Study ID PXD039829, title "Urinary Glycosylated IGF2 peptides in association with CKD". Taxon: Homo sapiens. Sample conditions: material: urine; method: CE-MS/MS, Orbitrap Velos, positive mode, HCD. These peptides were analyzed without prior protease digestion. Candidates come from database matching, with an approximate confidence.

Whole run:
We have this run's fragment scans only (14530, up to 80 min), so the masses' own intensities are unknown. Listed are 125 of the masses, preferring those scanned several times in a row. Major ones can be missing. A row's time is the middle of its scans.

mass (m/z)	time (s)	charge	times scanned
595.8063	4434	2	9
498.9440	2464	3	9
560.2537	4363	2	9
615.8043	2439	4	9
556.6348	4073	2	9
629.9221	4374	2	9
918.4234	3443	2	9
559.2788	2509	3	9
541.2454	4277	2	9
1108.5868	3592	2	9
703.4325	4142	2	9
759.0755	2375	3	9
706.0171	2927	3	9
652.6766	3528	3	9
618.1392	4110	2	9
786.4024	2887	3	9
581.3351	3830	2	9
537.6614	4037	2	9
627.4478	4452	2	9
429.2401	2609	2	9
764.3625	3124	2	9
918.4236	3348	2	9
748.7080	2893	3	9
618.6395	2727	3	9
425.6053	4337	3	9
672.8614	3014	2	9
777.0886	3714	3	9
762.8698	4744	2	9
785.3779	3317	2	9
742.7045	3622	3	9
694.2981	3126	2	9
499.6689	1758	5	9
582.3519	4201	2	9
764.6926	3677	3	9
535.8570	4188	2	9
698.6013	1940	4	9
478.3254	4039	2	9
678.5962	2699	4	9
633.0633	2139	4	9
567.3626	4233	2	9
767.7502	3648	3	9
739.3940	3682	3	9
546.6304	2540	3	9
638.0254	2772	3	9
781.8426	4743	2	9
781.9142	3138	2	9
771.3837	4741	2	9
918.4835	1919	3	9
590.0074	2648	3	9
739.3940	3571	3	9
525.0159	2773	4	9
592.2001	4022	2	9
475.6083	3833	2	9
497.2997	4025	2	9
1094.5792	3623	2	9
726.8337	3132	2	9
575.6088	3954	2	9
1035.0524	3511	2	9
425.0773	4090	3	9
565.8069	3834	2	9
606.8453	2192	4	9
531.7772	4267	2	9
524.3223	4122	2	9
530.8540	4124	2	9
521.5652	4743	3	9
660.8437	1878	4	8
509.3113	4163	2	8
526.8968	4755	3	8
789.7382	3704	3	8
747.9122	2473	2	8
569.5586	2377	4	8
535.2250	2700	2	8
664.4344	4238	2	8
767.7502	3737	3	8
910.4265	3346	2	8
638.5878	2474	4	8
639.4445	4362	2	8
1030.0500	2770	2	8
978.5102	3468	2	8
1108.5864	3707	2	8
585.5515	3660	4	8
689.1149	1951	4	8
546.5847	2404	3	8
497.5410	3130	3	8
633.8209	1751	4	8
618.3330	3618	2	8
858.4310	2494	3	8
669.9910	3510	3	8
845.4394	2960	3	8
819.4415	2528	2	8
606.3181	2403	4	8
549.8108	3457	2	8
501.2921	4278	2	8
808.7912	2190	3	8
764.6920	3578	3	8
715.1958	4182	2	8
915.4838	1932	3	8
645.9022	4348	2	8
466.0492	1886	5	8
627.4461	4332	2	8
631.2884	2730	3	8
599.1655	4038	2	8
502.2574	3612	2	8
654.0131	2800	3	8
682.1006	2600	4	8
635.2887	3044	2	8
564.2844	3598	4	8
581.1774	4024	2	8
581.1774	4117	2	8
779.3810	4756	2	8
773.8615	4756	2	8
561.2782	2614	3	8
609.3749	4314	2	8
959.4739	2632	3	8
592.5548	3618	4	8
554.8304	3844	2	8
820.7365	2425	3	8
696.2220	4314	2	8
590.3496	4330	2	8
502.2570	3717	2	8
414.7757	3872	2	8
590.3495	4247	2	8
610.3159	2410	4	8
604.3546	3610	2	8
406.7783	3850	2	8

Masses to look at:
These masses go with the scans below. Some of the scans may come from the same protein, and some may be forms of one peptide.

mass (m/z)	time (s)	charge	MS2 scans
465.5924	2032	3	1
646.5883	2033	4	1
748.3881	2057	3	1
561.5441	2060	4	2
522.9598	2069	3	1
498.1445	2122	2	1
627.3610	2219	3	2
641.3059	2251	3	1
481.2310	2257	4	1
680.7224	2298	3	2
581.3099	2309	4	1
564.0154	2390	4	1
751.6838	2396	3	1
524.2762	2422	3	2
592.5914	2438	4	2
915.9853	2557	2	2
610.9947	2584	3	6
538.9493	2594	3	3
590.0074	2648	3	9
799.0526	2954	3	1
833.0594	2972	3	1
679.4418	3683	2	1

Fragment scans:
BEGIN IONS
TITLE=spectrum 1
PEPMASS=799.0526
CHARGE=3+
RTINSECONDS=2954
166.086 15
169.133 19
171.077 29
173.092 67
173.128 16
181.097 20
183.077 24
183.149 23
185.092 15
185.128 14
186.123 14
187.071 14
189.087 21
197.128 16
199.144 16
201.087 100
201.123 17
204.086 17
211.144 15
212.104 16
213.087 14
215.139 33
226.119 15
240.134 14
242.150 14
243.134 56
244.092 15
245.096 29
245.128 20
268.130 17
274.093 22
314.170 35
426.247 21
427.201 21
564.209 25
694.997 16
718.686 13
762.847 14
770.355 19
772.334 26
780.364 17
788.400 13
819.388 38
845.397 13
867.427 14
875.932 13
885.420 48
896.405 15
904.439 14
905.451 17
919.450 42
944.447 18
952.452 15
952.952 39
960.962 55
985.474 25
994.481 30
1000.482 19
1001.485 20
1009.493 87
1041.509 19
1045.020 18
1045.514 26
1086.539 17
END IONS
Identified fragments: no ion series assigned
Proposed peptides: no peptide assigned

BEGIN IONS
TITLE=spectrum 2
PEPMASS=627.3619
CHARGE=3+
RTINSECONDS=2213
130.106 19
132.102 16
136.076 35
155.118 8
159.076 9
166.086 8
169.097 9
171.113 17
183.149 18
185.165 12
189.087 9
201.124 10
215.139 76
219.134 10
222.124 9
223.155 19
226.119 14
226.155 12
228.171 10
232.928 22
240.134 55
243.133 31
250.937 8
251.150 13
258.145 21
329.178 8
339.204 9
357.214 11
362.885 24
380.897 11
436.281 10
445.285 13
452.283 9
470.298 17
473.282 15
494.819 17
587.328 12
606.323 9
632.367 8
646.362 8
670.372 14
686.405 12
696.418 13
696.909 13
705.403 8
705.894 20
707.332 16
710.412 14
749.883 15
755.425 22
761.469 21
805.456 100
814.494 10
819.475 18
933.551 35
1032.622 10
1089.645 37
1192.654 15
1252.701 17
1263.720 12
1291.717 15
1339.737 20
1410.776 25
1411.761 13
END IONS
Identified fragments:
- y2 +VT, 219.134
- y7, 805.456
- y8 +K, 933.551
- y9 +V, 1032.622
- y10 +G, 1089.645
- y11 +Y, 1252.701
- y12 +S, 1339.737
- y12++, 670.372
- y13 +A, 1410.776
- y13++, 705.894
- y14++ +V, 755.425
- y15++ +K, 819.475
- b2 +IE, 243.133
- b4 +KV, 470.298
- y2-H2O, 201.124
- b4-H2O, 452.283
- a2, 215.139
- AS internal, 159.076
- VA internal, 171.113
- KP internal, 226.155
- KV internal, 228.171
- EK-H2O internal, 240.134
- EK internal, 258.145
- EKV-H2O internal, 339.204
- EKV internal, 357.214
- PRYGL internal, 587.328
- imm. Y, 136.076
Proposed peptides:
  IEKVASYGVKPRYGLVT	confident, 99%
From: Complement factor B (CFB, P00751)

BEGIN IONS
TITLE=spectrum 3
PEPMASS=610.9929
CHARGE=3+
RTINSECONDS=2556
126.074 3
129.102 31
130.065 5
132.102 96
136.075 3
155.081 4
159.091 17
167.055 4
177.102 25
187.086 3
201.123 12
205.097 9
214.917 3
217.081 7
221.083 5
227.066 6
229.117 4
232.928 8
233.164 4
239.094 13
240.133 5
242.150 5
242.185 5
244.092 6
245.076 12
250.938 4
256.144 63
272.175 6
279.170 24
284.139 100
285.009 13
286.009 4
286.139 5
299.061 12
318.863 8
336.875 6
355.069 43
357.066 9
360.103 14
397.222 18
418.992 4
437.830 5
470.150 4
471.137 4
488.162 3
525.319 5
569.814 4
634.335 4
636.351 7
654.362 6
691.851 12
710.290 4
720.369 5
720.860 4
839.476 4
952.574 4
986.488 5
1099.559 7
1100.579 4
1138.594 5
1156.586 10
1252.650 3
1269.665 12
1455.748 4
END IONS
Identified fragments:
- y1 +L, 132.102
- y2 +F, 279.170
- b2 +PW, 284.139
- b3 +L, 397.222
- b4 +K, 525.319
- b5 +E, 654.362
- b9++, 569.814
- b10++ +E, 634.335
- b11++ +D, 691.851
- b5-H2O, 636.351
- a2, 256.144
- GF-CO internal, 177.102
- DL-CO internal, 201.123
- GF internal, 205.097
- DE-CO internal, 217.081
- DE-H2O internal, 227.066
- DL internal, 229.117
- LQ internal, 242.150
- LK internal, 242.185
- QD internal, 244.092
- DE internal, 245.076
- DLG internal, 286.139
- DED internal, 360.103
- QDED internal, 488.162
- imm. W, 159.091
Proposed peptides:
  PWLKEKLQDEDLGFL	confident, 99%
From: Complement factor B (CFB, P00751)

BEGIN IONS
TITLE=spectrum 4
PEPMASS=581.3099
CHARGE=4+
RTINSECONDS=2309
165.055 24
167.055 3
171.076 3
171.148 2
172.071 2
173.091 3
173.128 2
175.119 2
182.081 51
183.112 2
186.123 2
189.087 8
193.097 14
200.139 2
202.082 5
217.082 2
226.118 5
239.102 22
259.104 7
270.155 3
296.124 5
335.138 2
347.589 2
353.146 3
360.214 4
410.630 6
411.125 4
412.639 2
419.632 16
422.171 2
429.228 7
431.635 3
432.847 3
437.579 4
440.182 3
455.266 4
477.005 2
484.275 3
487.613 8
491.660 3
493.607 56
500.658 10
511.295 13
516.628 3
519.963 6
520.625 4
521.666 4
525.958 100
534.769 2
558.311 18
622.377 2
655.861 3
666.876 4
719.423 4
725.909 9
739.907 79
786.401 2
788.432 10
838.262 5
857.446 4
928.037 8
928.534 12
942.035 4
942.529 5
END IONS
Identified fragments:
- y1 +Y, 182.081
- y2 +G, 239.102
- y3 +G, 296.124
- y4 +G, 353.146
- y5 +S, 440.182
- b7, 857.446
- b7++, 429.228
- b11++, 655.861
- b11+++, 437.579
- b13++ +PA, 739.907
- b13+++, 493.607
- b14++ +P, 788.432
- b14+++, 525.958
- b15+++ +P, 558.311
- b17++ +PI, 942.035
- y4-H2O, 335.138
- y5-H2O, 422.171
- b2-H2O, 226.118
- b4-NH3, 511.295
- GGG internal, 172.071
- SGG internal, 202.082
- SGGG internal, 259.104
- b17++ isotope, 942.529
Proposed peptides:
  DKKREEAPSLRPAPPPISGGGY	confident, 99%
From: Fibrinogen beta chain (FGB, P02675)

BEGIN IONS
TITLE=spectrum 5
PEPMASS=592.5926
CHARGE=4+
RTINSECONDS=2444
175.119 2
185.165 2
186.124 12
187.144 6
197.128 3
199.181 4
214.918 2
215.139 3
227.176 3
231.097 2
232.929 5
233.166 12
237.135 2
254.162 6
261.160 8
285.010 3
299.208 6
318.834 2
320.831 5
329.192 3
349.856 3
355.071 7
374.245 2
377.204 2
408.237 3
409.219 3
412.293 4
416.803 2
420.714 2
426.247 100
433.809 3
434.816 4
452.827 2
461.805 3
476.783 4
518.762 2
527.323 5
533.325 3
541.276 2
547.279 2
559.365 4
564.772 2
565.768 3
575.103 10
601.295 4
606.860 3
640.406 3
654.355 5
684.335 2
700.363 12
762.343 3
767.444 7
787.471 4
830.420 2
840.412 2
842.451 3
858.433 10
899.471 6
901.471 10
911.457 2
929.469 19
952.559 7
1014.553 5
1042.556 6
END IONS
Identified fragments:
- y3 +RGP, 329.192
- y4 +P, 426.247
- y5 +D, 541.276
- y6 +L, 654.355
- y7 +I, 767.444
- y9 +GK, 952.559
- y9++, 476.783
- y10++ +I, 533.325
- y11++ +F, 606.860
- b6, 700.363
- b8 +TG, 858.433
- b9 +A, 929.469
- b10 +L, 1042.556
- y4-H2O, 408.237
- y4-NH3, 409.219
- b8-H2O++, 420.714
- b9-H2O, 911.457
- a2, 185.165
- a9, 901.471
- GK internal, 186.124
- LL-CO internal, 199.181
- LL internal, 227.176
- LF-CO internal, 233.166
- PR internal, 254.162
- LF internal, 261.160
- IGK internal, 299.208
- LLF internal, 374.245
- IGKI internal, 412.293
Proposed peptides:
  VLRDTDTGALLFIGKILDPRGP	confident, 99%
From: Pigment epithelium-derived factor (SERPINF1, P36955)

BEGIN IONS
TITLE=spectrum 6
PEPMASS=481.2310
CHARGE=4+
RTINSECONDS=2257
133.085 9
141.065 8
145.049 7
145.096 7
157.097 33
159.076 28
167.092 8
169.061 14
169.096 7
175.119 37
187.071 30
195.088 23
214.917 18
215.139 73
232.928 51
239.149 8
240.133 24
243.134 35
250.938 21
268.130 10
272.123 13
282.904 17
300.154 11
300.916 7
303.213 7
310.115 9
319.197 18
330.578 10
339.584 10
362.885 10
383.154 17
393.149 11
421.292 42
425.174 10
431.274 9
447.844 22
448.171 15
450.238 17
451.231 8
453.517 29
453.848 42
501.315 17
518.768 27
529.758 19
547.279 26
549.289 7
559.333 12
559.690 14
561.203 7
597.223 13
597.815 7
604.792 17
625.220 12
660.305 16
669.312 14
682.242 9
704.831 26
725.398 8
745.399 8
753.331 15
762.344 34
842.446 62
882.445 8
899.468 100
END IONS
Identified fragments:
- y1 +R, 175.119
- y2 +K, 303.213
- y3 +Q, 431.274
- y4 +Q, 559.333
- y6 +GE, 745.399
- y7 +P, 842.446
- y8 +G, 899.468
- y8++, 450.238
- y9++ +H, 518.768
- y10++ +G, 547.279
- y11++ +D, 604.792
- y12++ +E, 669.312
- y13++ +A, 704.831
- y14++ +D, 762.344
- b2 +IE, 243.134
- b3 +G, 300.154
- y8-NH3, 882.445
- y12-H2O++, 660.305
- a2, 215.139
- GV internal, 157.097
- EG-CO internal, 159.076
- GH-CO internal, 167.092
- EG-H2O internal, 169.061
- EG internal, 187.071
- GH internal, 195.088
- GVD internal, 272.123
- DGH internal, 310.115
Proposed peptides:
  IEGVDAEDGHGPGEQQKR	confident, 99%
From: Complement factor B (CFB, P00751)

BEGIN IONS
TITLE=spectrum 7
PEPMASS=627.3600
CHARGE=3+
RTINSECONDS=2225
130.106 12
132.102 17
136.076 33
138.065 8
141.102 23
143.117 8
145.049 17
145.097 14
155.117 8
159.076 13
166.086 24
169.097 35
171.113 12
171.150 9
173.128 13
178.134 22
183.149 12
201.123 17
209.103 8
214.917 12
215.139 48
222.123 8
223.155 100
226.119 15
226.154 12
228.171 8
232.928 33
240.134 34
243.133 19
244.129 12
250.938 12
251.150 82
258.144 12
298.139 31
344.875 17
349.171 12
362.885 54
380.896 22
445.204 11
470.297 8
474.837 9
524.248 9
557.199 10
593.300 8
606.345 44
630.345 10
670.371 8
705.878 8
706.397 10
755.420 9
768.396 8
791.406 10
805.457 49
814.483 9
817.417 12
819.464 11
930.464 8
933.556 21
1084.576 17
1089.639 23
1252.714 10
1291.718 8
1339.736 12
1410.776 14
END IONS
Same precursor as scan 2 and at about the same time. Shared peaks include scan 2's y10, y11, y12, y12++, y13, y13++, y14++ and y15++.
Identified fragments:
- y7, 805.457
- y8 +K, 933.556
- y10 +GV, 1089.639
- y11 +Y, 1252.714
- y12 +S, 1339.736
- y12++, 670.371
- y13 +A, 1410.776
- y13++, 705.878
- y14++ +V, 755.420
- y15++ +K, 819.464
- b2 +IE, 243.133
- b4 +KV, 470.297
- y2-H2O, 201.123
- a2, 215.139
- VAS-H2O internal, 240.134
- VAS internal, 258.144
- imm. Y, 136.076
Proposed peptides:
  IEKVASYGVKPRYGLVT	confident, 99%
From: Complement factor B (CFB, P00751)

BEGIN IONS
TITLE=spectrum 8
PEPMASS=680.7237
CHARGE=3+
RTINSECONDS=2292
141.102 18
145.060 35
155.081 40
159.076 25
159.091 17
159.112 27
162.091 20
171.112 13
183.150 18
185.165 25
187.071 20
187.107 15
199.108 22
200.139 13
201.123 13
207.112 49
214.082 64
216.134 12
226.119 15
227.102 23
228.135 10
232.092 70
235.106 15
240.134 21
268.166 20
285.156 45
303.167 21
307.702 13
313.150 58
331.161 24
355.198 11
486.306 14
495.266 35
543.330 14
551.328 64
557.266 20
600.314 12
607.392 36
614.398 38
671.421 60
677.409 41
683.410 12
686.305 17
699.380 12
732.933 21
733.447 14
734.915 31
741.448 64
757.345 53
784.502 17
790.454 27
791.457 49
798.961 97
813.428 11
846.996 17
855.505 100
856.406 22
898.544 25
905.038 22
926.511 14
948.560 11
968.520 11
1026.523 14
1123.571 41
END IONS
Identified fragments:
- y5, 614.398
- y5++, 307.702
- y6 +G, 671.421
- y7 +L, 784.502
- y8 +N, 898.544
- y13++, 741.448
- y14++ +D, 798.961
- y15++ +I, 855.505
- y16++ +V, 905.038
- y17++ +S, 948.560
- b2 +SG, 145.060
- b3 +S, 232.092
- b4 +V, 331.161
- y13-NH3++, 732.933
- y14-NH3++, 790.454
- y15-NH3++, 846.996
- b3-H2O, 214.082
- b4-H2O, 313.150
- a4, 303.167
- GP internal, 155.081
- SV-CO internal, 159.112
- LG internal, 171.112
- SV internal, 187.107
- LN-CO internal, 200.139
- LN internal, 228.135
- LGP internal, 268.166
- NLG internal, 285.156
Proposed peptides:
  SGSVIDQSRVLNLGPITRK	confident, 99%
From: Uromodulin (UMOD, P07911)

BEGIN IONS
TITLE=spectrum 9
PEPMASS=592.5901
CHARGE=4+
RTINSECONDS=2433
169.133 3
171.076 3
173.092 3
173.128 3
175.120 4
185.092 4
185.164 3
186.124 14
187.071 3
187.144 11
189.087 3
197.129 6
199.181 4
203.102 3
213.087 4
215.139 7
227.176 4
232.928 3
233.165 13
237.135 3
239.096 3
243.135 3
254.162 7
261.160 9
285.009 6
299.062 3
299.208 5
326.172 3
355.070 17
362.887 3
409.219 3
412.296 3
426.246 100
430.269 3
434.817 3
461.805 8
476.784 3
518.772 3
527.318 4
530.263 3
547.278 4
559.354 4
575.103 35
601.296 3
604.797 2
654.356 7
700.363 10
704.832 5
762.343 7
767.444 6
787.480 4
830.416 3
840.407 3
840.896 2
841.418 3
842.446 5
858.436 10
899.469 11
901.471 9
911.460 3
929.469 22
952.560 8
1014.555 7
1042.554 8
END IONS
Same precursor as scan 5 and at about the same time. The peaks in common include scan 5's b8, b9, b10, y4, y6, y7, y9 and y9++.
Identified fragments:
- y2 +GP, 173.092
- y4 +PR, 426.246
- y6 +LD, 654.356
- y7 +I, 767.444
- y9 +GK, 952.560
- y9++, 476.784
- b6, 700.363
- b8 +TG, 858.436
- b9 +A, 929.469
- b10 +L, 1042.554
- y4-NH3, 409.219
- b9-H2O, 911.460
- a2, 185.164
- a9, 901.471
- a10, 1014.555
- DP-CO internal, 185.092
- GK internal, 186.124
- LL-CO internal, 199.181
- DP internal, 213.087
- LL internal, 227.176
- LF-CO internal, 233.165
- PR internal, 254.162
- LF internal, 261.160
- IGK internal, 299.208
- LDP internal, 326.172
- IGKI internal, 412.296
Proposed peptides:
  VLRDTDTGALLFIGKILDPRGP	probable, 90%
From: Pigment epithelium-derived factor (SERPINF1, P36955)

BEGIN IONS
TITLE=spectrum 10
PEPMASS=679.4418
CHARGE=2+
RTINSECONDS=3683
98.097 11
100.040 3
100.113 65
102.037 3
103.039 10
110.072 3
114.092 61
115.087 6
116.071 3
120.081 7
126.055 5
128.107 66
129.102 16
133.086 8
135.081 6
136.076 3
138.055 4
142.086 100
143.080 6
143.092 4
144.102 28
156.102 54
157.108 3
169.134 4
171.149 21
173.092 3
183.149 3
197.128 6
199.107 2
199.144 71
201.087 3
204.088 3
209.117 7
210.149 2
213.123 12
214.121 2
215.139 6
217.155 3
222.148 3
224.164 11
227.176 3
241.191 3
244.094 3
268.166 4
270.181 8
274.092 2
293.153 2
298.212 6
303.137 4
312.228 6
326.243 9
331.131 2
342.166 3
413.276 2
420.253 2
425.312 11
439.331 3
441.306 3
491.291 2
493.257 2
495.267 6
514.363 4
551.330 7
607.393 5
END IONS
Identified fragments: no ion series assigned
Proposed peptides: unknown

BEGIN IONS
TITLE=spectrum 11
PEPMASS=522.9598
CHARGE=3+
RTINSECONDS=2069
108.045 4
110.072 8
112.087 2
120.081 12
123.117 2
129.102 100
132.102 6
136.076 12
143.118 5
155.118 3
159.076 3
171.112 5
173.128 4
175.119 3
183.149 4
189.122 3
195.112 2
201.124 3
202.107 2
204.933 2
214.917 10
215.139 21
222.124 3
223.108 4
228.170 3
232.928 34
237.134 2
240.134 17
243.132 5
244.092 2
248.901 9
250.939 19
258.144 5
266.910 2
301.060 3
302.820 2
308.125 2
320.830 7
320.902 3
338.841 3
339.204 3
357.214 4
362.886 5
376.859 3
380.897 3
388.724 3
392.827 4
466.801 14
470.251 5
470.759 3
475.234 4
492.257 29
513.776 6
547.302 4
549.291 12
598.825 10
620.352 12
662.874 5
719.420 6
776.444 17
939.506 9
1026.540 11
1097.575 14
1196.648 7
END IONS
Relative to scan 7, the neutral mass is about 313.20 Da lighter. Recurring here: scan 7's b2. Shifted by that mass: scan 7's y7 to 492.257 (y4 here), y8 to 620.352 (y5 here), y10 to 776.444 (y7 here), y11 to 939.506 (y8 here), y12 to 1026.540 (y9 here).
Identified fragments:
- y4, 492.257
- y5 +K, 620.352
- y6 +V, 719.420
- y7 +G, 776.444
- y7++, 388.724
- y8 +Y, 939.506
- y8++, 470.251
- y9 +S, 1026.540
- y9++, 513.776
- y10 +A, 1097.575
- y10++, 549.291
- y11 +V, 1196.648
- y11++, 598.825
- y12++ +K, 662.874
- b2 +IE, 243.132
- y4-NH3, 475.234
- a2, 215.139
- VAS-H2O internal, 240.134
- VAS internal, 258.144
- SYG internal, 308.125
- EKV-H2O internal, 339.204
- EKV internal, 357.214
- imm. R-NH3, 112.087
- imm. Y, 136.076
Proposed peptides:
  IEKVASYGVKPRYG	confident, 99%
From: Complement factor B (CFB, P00751)

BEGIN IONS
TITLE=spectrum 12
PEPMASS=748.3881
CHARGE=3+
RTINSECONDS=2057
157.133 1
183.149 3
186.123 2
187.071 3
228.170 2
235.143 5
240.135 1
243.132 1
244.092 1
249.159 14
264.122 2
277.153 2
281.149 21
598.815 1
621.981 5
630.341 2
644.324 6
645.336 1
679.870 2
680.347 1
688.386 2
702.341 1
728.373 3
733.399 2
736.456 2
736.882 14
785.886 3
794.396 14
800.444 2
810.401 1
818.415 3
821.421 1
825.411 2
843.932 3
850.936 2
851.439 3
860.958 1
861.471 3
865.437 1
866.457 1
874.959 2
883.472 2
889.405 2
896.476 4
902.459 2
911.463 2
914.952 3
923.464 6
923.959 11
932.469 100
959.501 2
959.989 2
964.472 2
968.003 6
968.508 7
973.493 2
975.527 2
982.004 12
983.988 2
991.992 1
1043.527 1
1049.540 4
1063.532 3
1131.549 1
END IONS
Identified fragments:
- y2 +YV, 281.149
- y16++, 983.988
- b2 +YI, 277.153
- b6, 733.399
- b8 +KN, 975.527
- b12++, 736.882
- b13++ +Y, 818.415
- b14++ +L, 874.959
- b15++ +D, 932.469
- b16++ +V, 982.004
- b17++ +Y, 1063.532
- y13-NH3++, 825.411
- b12-NH3++, 728.373
- b15-H2O++, 923.464
- b15-NH3++, 923.959
- b16-NH3++, 973.493
- a2, 249.159
- GK internal, 186.123
Proposed peptides:
  YIGKDRKNPREDYLDVYV	confident, 99%
From: Complement factor B (CFB, P00751)

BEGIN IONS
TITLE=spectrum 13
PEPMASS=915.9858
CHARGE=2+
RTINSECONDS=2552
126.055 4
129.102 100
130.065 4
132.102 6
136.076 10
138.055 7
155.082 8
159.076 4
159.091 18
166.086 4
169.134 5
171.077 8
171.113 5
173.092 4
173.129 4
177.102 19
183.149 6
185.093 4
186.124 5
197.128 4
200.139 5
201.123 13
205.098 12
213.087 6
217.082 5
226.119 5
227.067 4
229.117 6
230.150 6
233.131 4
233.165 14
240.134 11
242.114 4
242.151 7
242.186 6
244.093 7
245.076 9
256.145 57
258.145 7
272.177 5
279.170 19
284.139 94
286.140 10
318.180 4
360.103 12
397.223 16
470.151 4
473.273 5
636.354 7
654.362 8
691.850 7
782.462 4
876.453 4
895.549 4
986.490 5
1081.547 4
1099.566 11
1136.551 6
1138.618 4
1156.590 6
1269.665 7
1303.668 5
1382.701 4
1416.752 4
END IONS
The same neutral mass as scan 3, at another charge and at about the same time. Recurring here: that scan's b2, b3, b5, b11++, y1 and y2.
Identified fragments:
- y1 +L, 132.102
- y2 +F, 279.170
- b2 +PW, 284.139
- b3 +L, 397.223
- b5 +KE, 654.362
- b6 +K, 782.462
- b7 +L, 895.549
- b9 +QD, 1138.618
- b11 +ED, 1382.701
- b11++, 691.850
- y3-H2O, 318.180
- y12-H2O, 1416.752
- b5-H2O, 636.354
- a2, 256.145
- DLG internal, 286.140
- DED internal, 360.103
- imm. W, 159.091
Proposed peptides:
  PWLKEKLQDEDLGFL	confident, 99%
From: Complement factor B (CFB, P00751)

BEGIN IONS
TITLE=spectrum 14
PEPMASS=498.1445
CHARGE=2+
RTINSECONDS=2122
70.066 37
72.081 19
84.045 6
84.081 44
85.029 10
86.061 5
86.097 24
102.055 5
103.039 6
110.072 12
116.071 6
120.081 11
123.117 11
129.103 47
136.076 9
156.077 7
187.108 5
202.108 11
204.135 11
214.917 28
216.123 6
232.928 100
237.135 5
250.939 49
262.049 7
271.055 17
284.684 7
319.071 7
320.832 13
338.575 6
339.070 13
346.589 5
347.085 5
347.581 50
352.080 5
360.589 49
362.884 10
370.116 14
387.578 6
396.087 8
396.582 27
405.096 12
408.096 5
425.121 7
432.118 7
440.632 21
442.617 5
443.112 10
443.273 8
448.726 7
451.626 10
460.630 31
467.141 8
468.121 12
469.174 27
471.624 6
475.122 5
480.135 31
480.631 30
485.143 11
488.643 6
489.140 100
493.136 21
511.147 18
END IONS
Identified fragments: no ion series assigned
Proposed peptides: none found

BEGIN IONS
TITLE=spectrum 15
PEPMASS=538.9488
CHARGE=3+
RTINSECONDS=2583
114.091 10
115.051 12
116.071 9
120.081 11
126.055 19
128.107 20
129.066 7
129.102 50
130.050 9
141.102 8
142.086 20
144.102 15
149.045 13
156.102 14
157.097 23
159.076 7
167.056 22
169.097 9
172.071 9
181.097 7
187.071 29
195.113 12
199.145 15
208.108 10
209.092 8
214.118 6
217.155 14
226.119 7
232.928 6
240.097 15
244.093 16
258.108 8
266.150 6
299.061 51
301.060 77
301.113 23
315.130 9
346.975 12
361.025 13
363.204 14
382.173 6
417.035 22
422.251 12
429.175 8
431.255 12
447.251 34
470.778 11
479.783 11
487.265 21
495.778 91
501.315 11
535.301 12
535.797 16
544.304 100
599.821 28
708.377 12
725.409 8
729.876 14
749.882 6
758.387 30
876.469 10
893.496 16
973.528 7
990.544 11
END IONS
Identified fragments:
- y6, 725.409
- y6++, 363.204
- y8 +PA, 893.496
- y8++, 447.251
- y9 +P, 990.544
- y9++, 495.778
- y10++ +P, 544.304
- y14++, 729.876
- y15++ +G, 758.387
- b2 +VG, 157.097
- b3 +G, 214.118
- y1-H2O, 130.050
- y6-NH3, 708.377
- y8-NH3, 876.469
- y9-NH3, 973.528
- y9-NH3++, 487.265
- y10-H2O++, 535.301
- y11-NH3++, 599.821
- b5-H2O, 382.173
- a2, 129.102
- GG internal, 115.051
- PA-CO internal, 141.102
- GE-CO internal, 159.076
- PA internal, 169.097
- GGG internal, 172.071
- GE internal, 187.071
- PP internal, 195.113
- QP internal, 226.119
- EQ-H2O internal, 240.097
- GGE internal, 244.093
- EQ internal, 258.108
- PPA internal, 266.150
- GGGE internal, 301.113
- GEQ internal, 315.130
- PAPR internal, 422.251
Proposed peptides:
  VGGGEQPPPAPAPRRE	probable, 90%
From: Xylosyltransferase 1 (XYLT1, Q86Y38)

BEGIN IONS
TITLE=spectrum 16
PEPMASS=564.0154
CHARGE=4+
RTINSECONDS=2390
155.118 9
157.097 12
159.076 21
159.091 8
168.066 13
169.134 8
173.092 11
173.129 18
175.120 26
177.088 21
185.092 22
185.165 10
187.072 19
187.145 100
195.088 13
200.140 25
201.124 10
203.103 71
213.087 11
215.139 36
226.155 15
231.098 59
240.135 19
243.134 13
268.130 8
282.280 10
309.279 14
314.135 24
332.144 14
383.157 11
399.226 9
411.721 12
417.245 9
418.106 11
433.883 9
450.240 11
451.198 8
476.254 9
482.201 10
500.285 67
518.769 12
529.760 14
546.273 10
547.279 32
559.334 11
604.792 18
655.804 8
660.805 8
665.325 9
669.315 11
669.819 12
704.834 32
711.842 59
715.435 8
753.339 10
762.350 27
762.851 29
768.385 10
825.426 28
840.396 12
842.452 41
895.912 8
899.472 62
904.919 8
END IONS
Against scan 6, the neutral mass is about 331.14 Da heavier. The peaks in common include scan 6's y8, y8++, y9++, y10++, y11++, y12++, y13++ and y14++.
Identified fragments:
- y1 +R, 175.120
- y4 +QQK, 559.334
- y7 +PGE, 842.452
- y8 +G, 899.472
- y8++, 450.240
- y9++ +H, 518.769
- y10++ +G, 547.279
- y11++ +D, 604.792
- y12++ +E, 669.315
- y13++ +A, 704.834
- y14++ +D, 762.350
- y16++ +GV, 840.396
- y17++ +E, 904.919
- b2 +TE, 231.098
- b3 +T, 332.144
- y7-NH3, 825.426
- y12-NH3++, 660.805
- y14-H2O++, 753.339
- y17-H2O++, 895.912
- b2-H2O, 213.087
- b3-H2O, 314.135
- a2, 203.103
- GV internal, 157.097
- EG-CO internal, 159.076
- EG internal, 187.072
- TI-CO internal, 187.145
- GH internal, 195.088
- TI internal, 215.139
- IE internal, 243.134
- IEGV internal, 399.226
- y12++ isotope, 669.819
- y14++ isotope, 762.851
Proposed peptides:
  TETIEGVDAEDGHGPGEQQKR	confident, 99%
From: Complement factor B (CFB, P00751)

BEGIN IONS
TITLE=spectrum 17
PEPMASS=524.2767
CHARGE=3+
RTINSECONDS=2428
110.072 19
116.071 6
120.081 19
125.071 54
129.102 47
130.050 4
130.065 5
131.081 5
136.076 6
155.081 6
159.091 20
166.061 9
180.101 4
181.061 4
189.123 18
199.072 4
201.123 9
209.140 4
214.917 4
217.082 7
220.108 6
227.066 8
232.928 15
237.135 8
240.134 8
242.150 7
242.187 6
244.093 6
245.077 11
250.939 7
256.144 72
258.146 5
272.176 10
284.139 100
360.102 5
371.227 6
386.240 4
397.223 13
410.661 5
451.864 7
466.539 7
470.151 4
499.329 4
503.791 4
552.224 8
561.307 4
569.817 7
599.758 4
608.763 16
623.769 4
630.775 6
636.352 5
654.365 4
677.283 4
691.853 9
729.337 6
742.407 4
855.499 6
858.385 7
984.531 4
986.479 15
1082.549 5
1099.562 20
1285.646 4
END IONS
Relative to scan 3, the neutral mass is about 260.15 Da lighter. The peaks in common include that scan's b2, b3, b5, b9++ and b11++.
Identified fragments:
- y2 +LG, 189.123
- b2 +PW, 284.139
- b3 +L, 397.223
- b5 +KE, 654.365
- b9++, 569.817
- b11++ +ED, 691.853
- b5-H2O, 636.352
- b8-NH3++, 503.791
- b9-NH3++, 561.307
- a2, 256.144
- DED internal, 360.102
- LKE internal, 371.227
- KEK internal, 386.240
- imm. W, 159.091
Proposed peptides:
  PWLKEKLQDEDLG	probable, 90%
From: Complement factor B (CFB, P00751)

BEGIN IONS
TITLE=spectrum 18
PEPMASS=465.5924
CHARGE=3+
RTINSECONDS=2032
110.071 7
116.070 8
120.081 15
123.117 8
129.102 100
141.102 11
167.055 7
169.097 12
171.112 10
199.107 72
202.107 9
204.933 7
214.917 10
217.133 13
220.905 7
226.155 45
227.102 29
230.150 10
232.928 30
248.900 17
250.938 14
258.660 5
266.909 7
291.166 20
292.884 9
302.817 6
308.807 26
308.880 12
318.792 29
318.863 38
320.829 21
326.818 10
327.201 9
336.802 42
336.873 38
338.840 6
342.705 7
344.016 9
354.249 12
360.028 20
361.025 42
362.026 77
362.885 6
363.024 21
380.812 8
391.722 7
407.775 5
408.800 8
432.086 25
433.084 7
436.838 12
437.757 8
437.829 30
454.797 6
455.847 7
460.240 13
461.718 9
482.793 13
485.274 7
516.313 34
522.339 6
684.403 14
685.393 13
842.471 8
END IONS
Identified fragments:
- y3 +KGS, 291.166
- y5 +PK, 516.313
- y5++, 258.660
- y7 +PA, 684.403
- y7++, 342.705
- y9 +SA, 842.471
- b2 +PE, 227.102
- a2, 199.107
Proposed peptides:
  PEPTKSAPAPKKGS	probable, 90%
From: Histone H2B type 1-D (H2BC5, P58876)

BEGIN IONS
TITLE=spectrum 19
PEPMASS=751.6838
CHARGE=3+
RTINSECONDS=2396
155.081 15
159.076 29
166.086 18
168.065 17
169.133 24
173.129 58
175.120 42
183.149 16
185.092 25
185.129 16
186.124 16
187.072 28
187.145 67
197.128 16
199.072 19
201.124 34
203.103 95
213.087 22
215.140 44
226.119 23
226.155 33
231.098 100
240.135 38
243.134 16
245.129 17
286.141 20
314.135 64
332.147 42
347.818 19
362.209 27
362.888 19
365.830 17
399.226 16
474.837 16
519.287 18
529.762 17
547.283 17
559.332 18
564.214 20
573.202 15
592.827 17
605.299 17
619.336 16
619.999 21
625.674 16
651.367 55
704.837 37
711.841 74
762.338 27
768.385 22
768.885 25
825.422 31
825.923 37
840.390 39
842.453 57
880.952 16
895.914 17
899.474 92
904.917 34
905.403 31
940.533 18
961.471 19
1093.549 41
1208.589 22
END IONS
The same neutral mass as scan 16, at another charge and at about the same time. Recurring here: that scan's y4, y7, y8, y10++, y13++, y14++, y16++ and y17++.
Identified fragments:
- y1 +R, 175.120
- y4 +QQK, 559.332
- y7 +PGE, 842.453
- y8 +G, 899.474
- y10 +GH, 1093.549
- y10++, 547.283
- y11 +D, 1208.589
- y13++ +AE, 704.837
- y14++ +D, 762.338
- y16++ +GV, 840.390
- y17++ +E, 904.917
- y18++ +I, 961.471
- b2 +TE, 231.098
- b3 +T, 332.147
- y7-NH3, 825.422
- y17-H2O++, 895.914
- b2-H2O, 213.087
- b3-H2O, 314.135
- a2, 203.103
- GP internal, 155.081
- EG-CO internal, 159.076
- EG internal, 187.072
- TI-CO internal, 187.145
- TI-H2O internal, 197.128
- TI internal, 215.140
- IE internal, 243.134
- EGV internal, 286.141
- IEGV internal, 399.226
Proposed peptides:
  TETIEGVDAEDGHGPGEQQKR	confident, 99%
From: Complement factor B (CFB, P00751)

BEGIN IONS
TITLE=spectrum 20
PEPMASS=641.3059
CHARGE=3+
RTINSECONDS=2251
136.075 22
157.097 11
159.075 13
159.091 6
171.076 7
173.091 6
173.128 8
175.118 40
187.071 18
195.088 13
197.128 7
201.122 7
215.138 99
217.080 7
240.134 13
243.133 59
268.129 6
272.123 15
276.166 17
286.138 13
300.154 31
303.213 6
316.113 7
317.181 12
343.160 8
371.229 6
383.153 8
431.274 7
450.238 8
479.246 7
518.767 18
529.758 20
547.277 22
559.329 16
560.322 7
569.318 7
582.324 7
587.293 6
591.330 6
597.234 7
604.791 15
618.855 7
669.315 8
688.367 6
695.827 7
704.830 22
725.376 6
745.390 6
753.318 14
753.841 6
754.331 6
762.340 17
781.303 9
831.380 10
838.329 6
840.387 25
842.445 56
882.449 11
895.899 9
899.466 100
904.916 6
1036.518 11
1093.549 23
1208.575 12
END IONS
The same neutral mass as scan 6, in a different charge state and at about the same time. Shared peaks include that scan's y8, y8++, y9++, y10++, y11++, y12++, y13++ and y14++.
Identified fragments:
- y1 +R, 175.118
- y2 +K, 303.213
- y3 +Q, 431.274
- y4 +Q, 559.329
- y5 +E, 688.367
- y6 +G, 745.390
- y7 +P, 842.445
- y8 +G, 899.466
- y8++, 450.238
- y9 +H, 1036.518
- y9++, 518.767
- y10 +G, 1093.549
- y10++, 547.277
- y11 +D, 1208.575
- y11++, 604.791
- y12++ +E, 669.315
- y13++ +A, 704.830
- y14++ +D, 762.340
- y16++ +GV, 840.387
- y17++ +E, 904.916
- b2 +IE, 243.133
- b3 +G, 300.154
- y8-NH3, 882.449
- y13-H2O++, 695.827
- y16-H2O++, 831.380
- y17-H2O++, 895.899
- a2, 215.138
- GV internal, 157.097
- EG-CO internal, 159.075
- EG internal, 187.071
- GH internal, 195.088
- EGV-H2O internal, 268.129
- GVD internal, 272.123
- EGV internal, 286.138
- DAE internal, 316.113
- GVDA internal, 343.160
Proposed peptides:
  IEGVDAEDGHGPGEQQKR	confident, 99%
From: Complement factor B (CFB, P00751)

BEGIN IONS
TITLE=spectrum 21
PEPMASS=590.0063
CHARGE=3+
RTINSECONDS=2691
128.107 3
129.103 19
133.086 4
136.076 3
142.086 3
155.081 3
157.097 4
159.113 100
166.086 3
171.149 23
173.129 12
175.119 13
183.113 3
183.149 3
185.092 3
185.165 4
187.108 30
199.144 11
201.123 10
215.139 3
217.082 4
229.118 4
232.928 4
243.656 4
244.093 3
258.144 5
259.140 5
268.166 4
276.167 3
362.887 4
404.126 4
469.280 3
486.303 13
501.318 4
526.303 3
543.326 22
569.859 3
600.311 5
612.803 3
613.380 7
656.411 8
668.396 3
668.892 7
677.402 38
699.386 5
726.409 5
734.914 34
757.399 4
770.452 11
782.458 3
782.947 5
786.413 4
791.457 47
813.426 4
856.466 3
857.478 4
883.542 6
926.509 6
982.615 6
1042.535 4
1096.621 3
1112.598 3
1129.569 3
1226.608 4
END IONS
Identified fragments:
- y1 +R, 175.119
- y2 +T, 276.167
- y4 +PI, 486.303
- y4++, 243.656
- y5 +G, 543.326
- y6 +L, 656.411
- y7 +N, 770.452
- y8 +L, 883.542
- y10++ +RV, 569.859
- y12++ +QS, 677.402
- y13++ +D, 734.914
- y14++ +I, 791.457
- b2 +SV, 187.108
- b7, 786.413
- b10 +VLN, 1112.598
- y2-NH3, 259.140
- y4-NH3, 469.280
- y5-NH3, 526.303
- y12-H2O++, 668.396
- y12-NH3++, 668.892
- y13-NH3++, 726.409
- y14-H2O++, 782.458
- y14-NH3++, 782.947
- a2, 159.113
- GP internal, 155.081
- ID-CO internal, 201.123
- IT internal, 215.139
- ID internal, 229.118
- DQ internal, 244.093
- LGP internal, 268.166
Proposed peptides:
  SVIDQSRVLNLGPITR	confident, 99%
From: Uromodulin (UMOD, P07911)

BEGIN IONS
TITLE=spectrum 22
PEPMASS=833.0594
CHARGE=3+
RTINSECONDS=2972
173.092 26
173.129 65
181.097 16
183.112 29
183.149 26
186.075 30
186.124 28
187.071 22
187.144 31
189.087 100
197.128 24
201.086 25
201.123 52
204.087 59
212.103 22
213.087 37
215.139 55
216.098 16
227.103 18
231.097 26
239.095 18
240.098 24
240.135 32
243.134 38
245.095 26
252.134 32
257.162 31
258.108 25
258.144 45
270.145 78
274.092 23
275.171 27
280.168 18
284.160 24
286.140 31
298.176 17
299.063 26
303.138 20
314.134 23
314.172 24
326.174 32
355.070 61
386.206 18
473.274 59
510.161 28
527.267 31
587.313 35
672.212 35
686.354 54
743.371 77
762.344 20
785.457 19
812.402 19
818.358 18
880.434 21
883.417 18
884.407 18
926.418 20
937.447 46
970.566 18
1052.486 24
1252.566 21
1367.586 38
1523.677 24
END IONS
Identified fragments:
- y2 +QK, 275.171
- y6, 686.354
- y7 +G, 743.371
- y8 +H, 880.434
- y9 +G, 937.447
- y10 +D, 1052.486
- y12 +AE, 1252.566
- y13 +D, 1367.586
- y15 +GV, 1523.677
- y15++, 762.344
- y17++ +IE, 883.417
- b2 +LS, 201.123
- y2-H2O, 257.162
- y2-NH3, 258.144
- y3-NH3, 386.206
- y5-H2O++, 286.140
- y16-NH3++, 818.358
- b2-H2O, 183.112
- b3-H2O, 270.145
- a2, 173.129
- GPG internal, 212.103
Proposed peptides:
  LSSLTETIEGVDAEDGHGPGEQQK	probable, 90%
From: Complement factor B (CFB, P00751)

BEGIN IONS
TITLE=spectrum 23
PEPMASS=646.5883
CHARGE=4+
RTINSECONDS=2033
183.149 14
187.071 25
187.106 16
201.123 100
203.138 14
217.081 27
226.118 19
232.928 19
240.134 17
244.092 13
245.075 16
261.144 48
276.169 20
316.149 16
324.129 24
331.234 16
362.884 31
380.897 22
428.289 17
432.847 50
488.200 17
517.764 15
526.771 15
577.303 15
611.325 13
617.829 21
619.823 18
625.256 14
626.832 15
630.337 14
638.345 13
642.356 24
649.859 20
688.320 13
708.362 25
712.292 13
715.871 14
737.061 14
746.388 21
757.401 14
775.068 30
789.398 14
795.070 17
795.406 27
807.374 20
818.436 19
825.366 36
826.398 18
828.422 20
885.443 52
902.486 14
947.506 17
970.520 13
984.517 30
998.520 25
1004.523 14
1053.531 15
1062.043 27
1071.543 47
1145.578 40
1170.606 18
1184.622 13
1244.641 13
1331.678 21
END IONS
Identified fragments:
- y2 +IE, 261.144
- y7, 902.486
- y10 +GGE, 1145.578
- y11 +V, 1244.641
- y12 +S, 1331.678
- y13++ +V, 715.871
- y21+++, 795.070
- b2 +TV, 201.123
- b3 +D, 316.149
- b6 +DKE, 688.320
- b7 +H, 825.366
- b10++ +SIK, 577.303
- b11++ +V, 626.832
- b21+++, 775.068
- y9-NH3, 1071.543
- y18-NH3++, 1004.523
- b7-H2O, 807.374
- b11-H2O++, 617.829
- GGE internal, 244.092
- SIKV internal, 428.289
- DDKE internal, 488.200
- y21+++ isotope, 795.406
Proposed peptides:
  TVDDKEHSIKVSVGGEKRDLEIE	probable, 90%
From: Complement factor B (CFB, P00751)

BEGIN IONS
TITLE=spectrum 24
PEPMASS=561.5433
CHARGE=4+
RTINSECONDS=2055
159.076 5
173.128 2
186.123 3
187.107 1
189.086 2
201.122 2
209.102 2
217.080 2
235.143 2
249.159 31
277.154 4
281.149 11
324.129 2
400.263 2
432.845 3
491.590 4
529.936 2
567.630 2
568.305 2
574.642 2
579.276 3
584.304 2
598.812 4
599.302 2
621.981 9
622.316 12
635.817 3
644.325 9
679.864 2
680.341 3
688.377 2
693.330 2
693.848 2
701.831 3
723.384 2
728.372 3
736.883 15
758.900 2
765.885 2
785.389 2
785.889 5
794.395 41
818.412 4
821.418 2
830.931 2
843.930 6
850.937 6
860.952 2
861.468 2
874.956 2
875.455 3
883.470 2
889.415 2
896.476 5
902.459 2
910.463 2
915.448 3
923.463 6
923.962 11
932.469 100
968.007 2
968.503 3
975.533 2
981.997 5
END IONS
Same neutral mass as scan 12, at another charge and at about the same time. Recurring here: that scan's b2, b8, b12++, b13++, b14++, b15++, b16++ and y2.
Identified fragments:
- y2 +YV, 281.149
- b2 +YI, 277.154
- b8, 975.533
- b12++, 736.883
- b12+++, 491.590
- b13++ +Y, 818.412
- b14++ +L, 874.956
- b15++ +D, 932.469
- b15+++, 621.981
- b16++ +V, 981.997
- b12-NH3++, 728.372
- b15-H2O++, 923.463
- b15-NH3++, 923.962
- a2, 249.159
- GK internal, 186.123
- b15+++ isotope, 622.316
- b14++ isotope, 875.455
Proposed peptides:
  YIGKDRKNPREDYLDVYV	probable, 90%
From: Complement factor B (CFB, P00751)

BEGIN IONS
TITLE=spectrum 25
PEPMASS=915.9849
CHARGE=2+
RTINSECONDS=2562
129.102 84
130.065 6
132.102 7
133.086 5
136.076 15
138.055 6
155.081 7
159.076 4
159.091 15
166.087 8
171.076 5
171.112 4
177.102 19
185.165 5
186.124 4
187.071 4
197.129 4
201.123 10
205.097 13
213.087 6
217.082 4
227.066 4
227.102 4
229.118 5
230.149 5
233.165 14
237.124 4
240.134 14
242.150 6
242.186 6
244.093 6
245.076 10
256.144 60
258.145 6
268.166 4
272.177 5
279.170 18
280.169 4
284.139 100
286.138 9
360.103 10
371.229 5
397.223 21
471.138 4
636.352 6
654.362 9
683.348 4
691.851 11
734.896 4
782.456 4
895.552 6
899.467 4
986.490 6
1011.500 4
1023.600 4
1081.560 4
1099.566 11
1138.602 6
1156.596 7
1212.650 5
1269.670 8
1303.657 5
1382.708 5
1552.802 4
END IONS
Same neutral mass as scan 3, in a different charge state and at about the same time. Recurring here: scan 3's b2, b3, b5, b11++, y1 and y2.
Identified fragments:
- y1 +L, 132.102
- y2 +F, 279.170
- b2 +PW, 284.139
- b3 +L, 397.223
- b5 +KE, 654.362
- b6 +K, 782.456
- b8 +LQ, 1023.600
- b11++ +DED, 691.851
- b13 +LG, 1552.802
- b5-H2O, 636.352
- a2, 256.144
- LG internal, 171.112
- GF-CO internal, 177.102
- DL-CO internal, 201.123
- GF internal, 205.097
- DE-CO internal, 217.082
- DE-H2O internal, 227.066
- DL internal, 229.118
- KE-CO internal, 230.149
- KE-H2O internal, 240.134
- LQ internal, 242.150
- LK internal, 242.186
- QD internal, 244.093
- DE internal, 245.076
- KE internal, 258.145
- DLG internal, 286.138
- DED internal, 360.103
- LKE internal, 371.229
- imm. W, 159.091
Proposed peptides:
  PWLKEKLQDEDLGFL	confident, 99%
From: Complement factor B (CFB, P00751)

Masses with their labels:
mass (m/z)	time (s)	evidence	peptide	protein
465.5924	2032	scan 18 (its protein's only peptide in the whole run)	PEPTKSAPAPKKGS	H2BC5 (rests on one peptide)
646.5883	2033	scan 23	TVDDKEHSIKVSVGGEKRDLEIE	CFB
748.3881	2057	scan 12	YIGKDRKNPREDYLDVYV	CFB
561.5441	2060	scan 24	YIGKDRKNPREDYLDVYV	CFB
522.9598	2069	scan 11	IEKVASYGVKPRYG	CFB
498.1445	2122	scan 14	unknown	-
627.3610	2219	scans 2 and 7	IEKVASYGVKPRYGLVT	CFB
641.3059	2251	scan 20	IEGVDAEDGHGPGEQQKR	CFB
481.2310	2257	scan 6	IEGVDAEDGHGPGEQQKR	CFB
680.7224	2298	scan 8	SGSVIDQSRVLNLGPITRK	UMOD
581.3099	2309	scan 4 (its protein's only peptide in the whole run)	DKKREEAPSLRPAPPPISGGGY	FGB (rests on one peptide)
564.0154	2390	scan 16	TETIEGVDAEDGHGPGEQQKR	CFB
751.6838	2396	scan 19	TETIEGVDAEDGHGPGEQQKR	CFB
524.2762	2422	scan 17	PWLKEKLQDEDLG	CFB
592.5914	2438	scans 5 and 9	VLRDTDTGALLFIGKILDPRGP	SERPINF1
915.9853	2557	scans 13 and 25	PWLKEKLQDEDLGFL	CFB
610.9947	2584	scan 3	PWLKEKLQDEDLGFL	CFB
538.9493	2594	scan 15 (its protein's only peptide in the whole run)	VGGGEQPPPAPAPRRE	XYLT1 (rests on one peptide)
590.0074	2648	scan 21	SVIDQSRVLNLGPITR	UMOD
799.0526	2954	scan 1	unknown	-
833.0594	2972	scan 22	LSSLTETIEGVDAEDGHGPGEQQK	CFB
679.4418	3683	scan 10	unknown	-

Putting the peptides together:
- Scans 2, 3, 6, 7, 11, 12, 13, 16, 17, 19, 20, 22, 23, 24 and 25: 9 peptides of Complement factor B (CFB, P00751). These scans cover residues 235-259, 297-313, 410-427, 529-551 and 750-764 of its 764 residues.
- Scans 8 and 21: 2 peptides of Uromodulin (UMOD, P07911). These scans cover residues 589-607 of its 640 residues.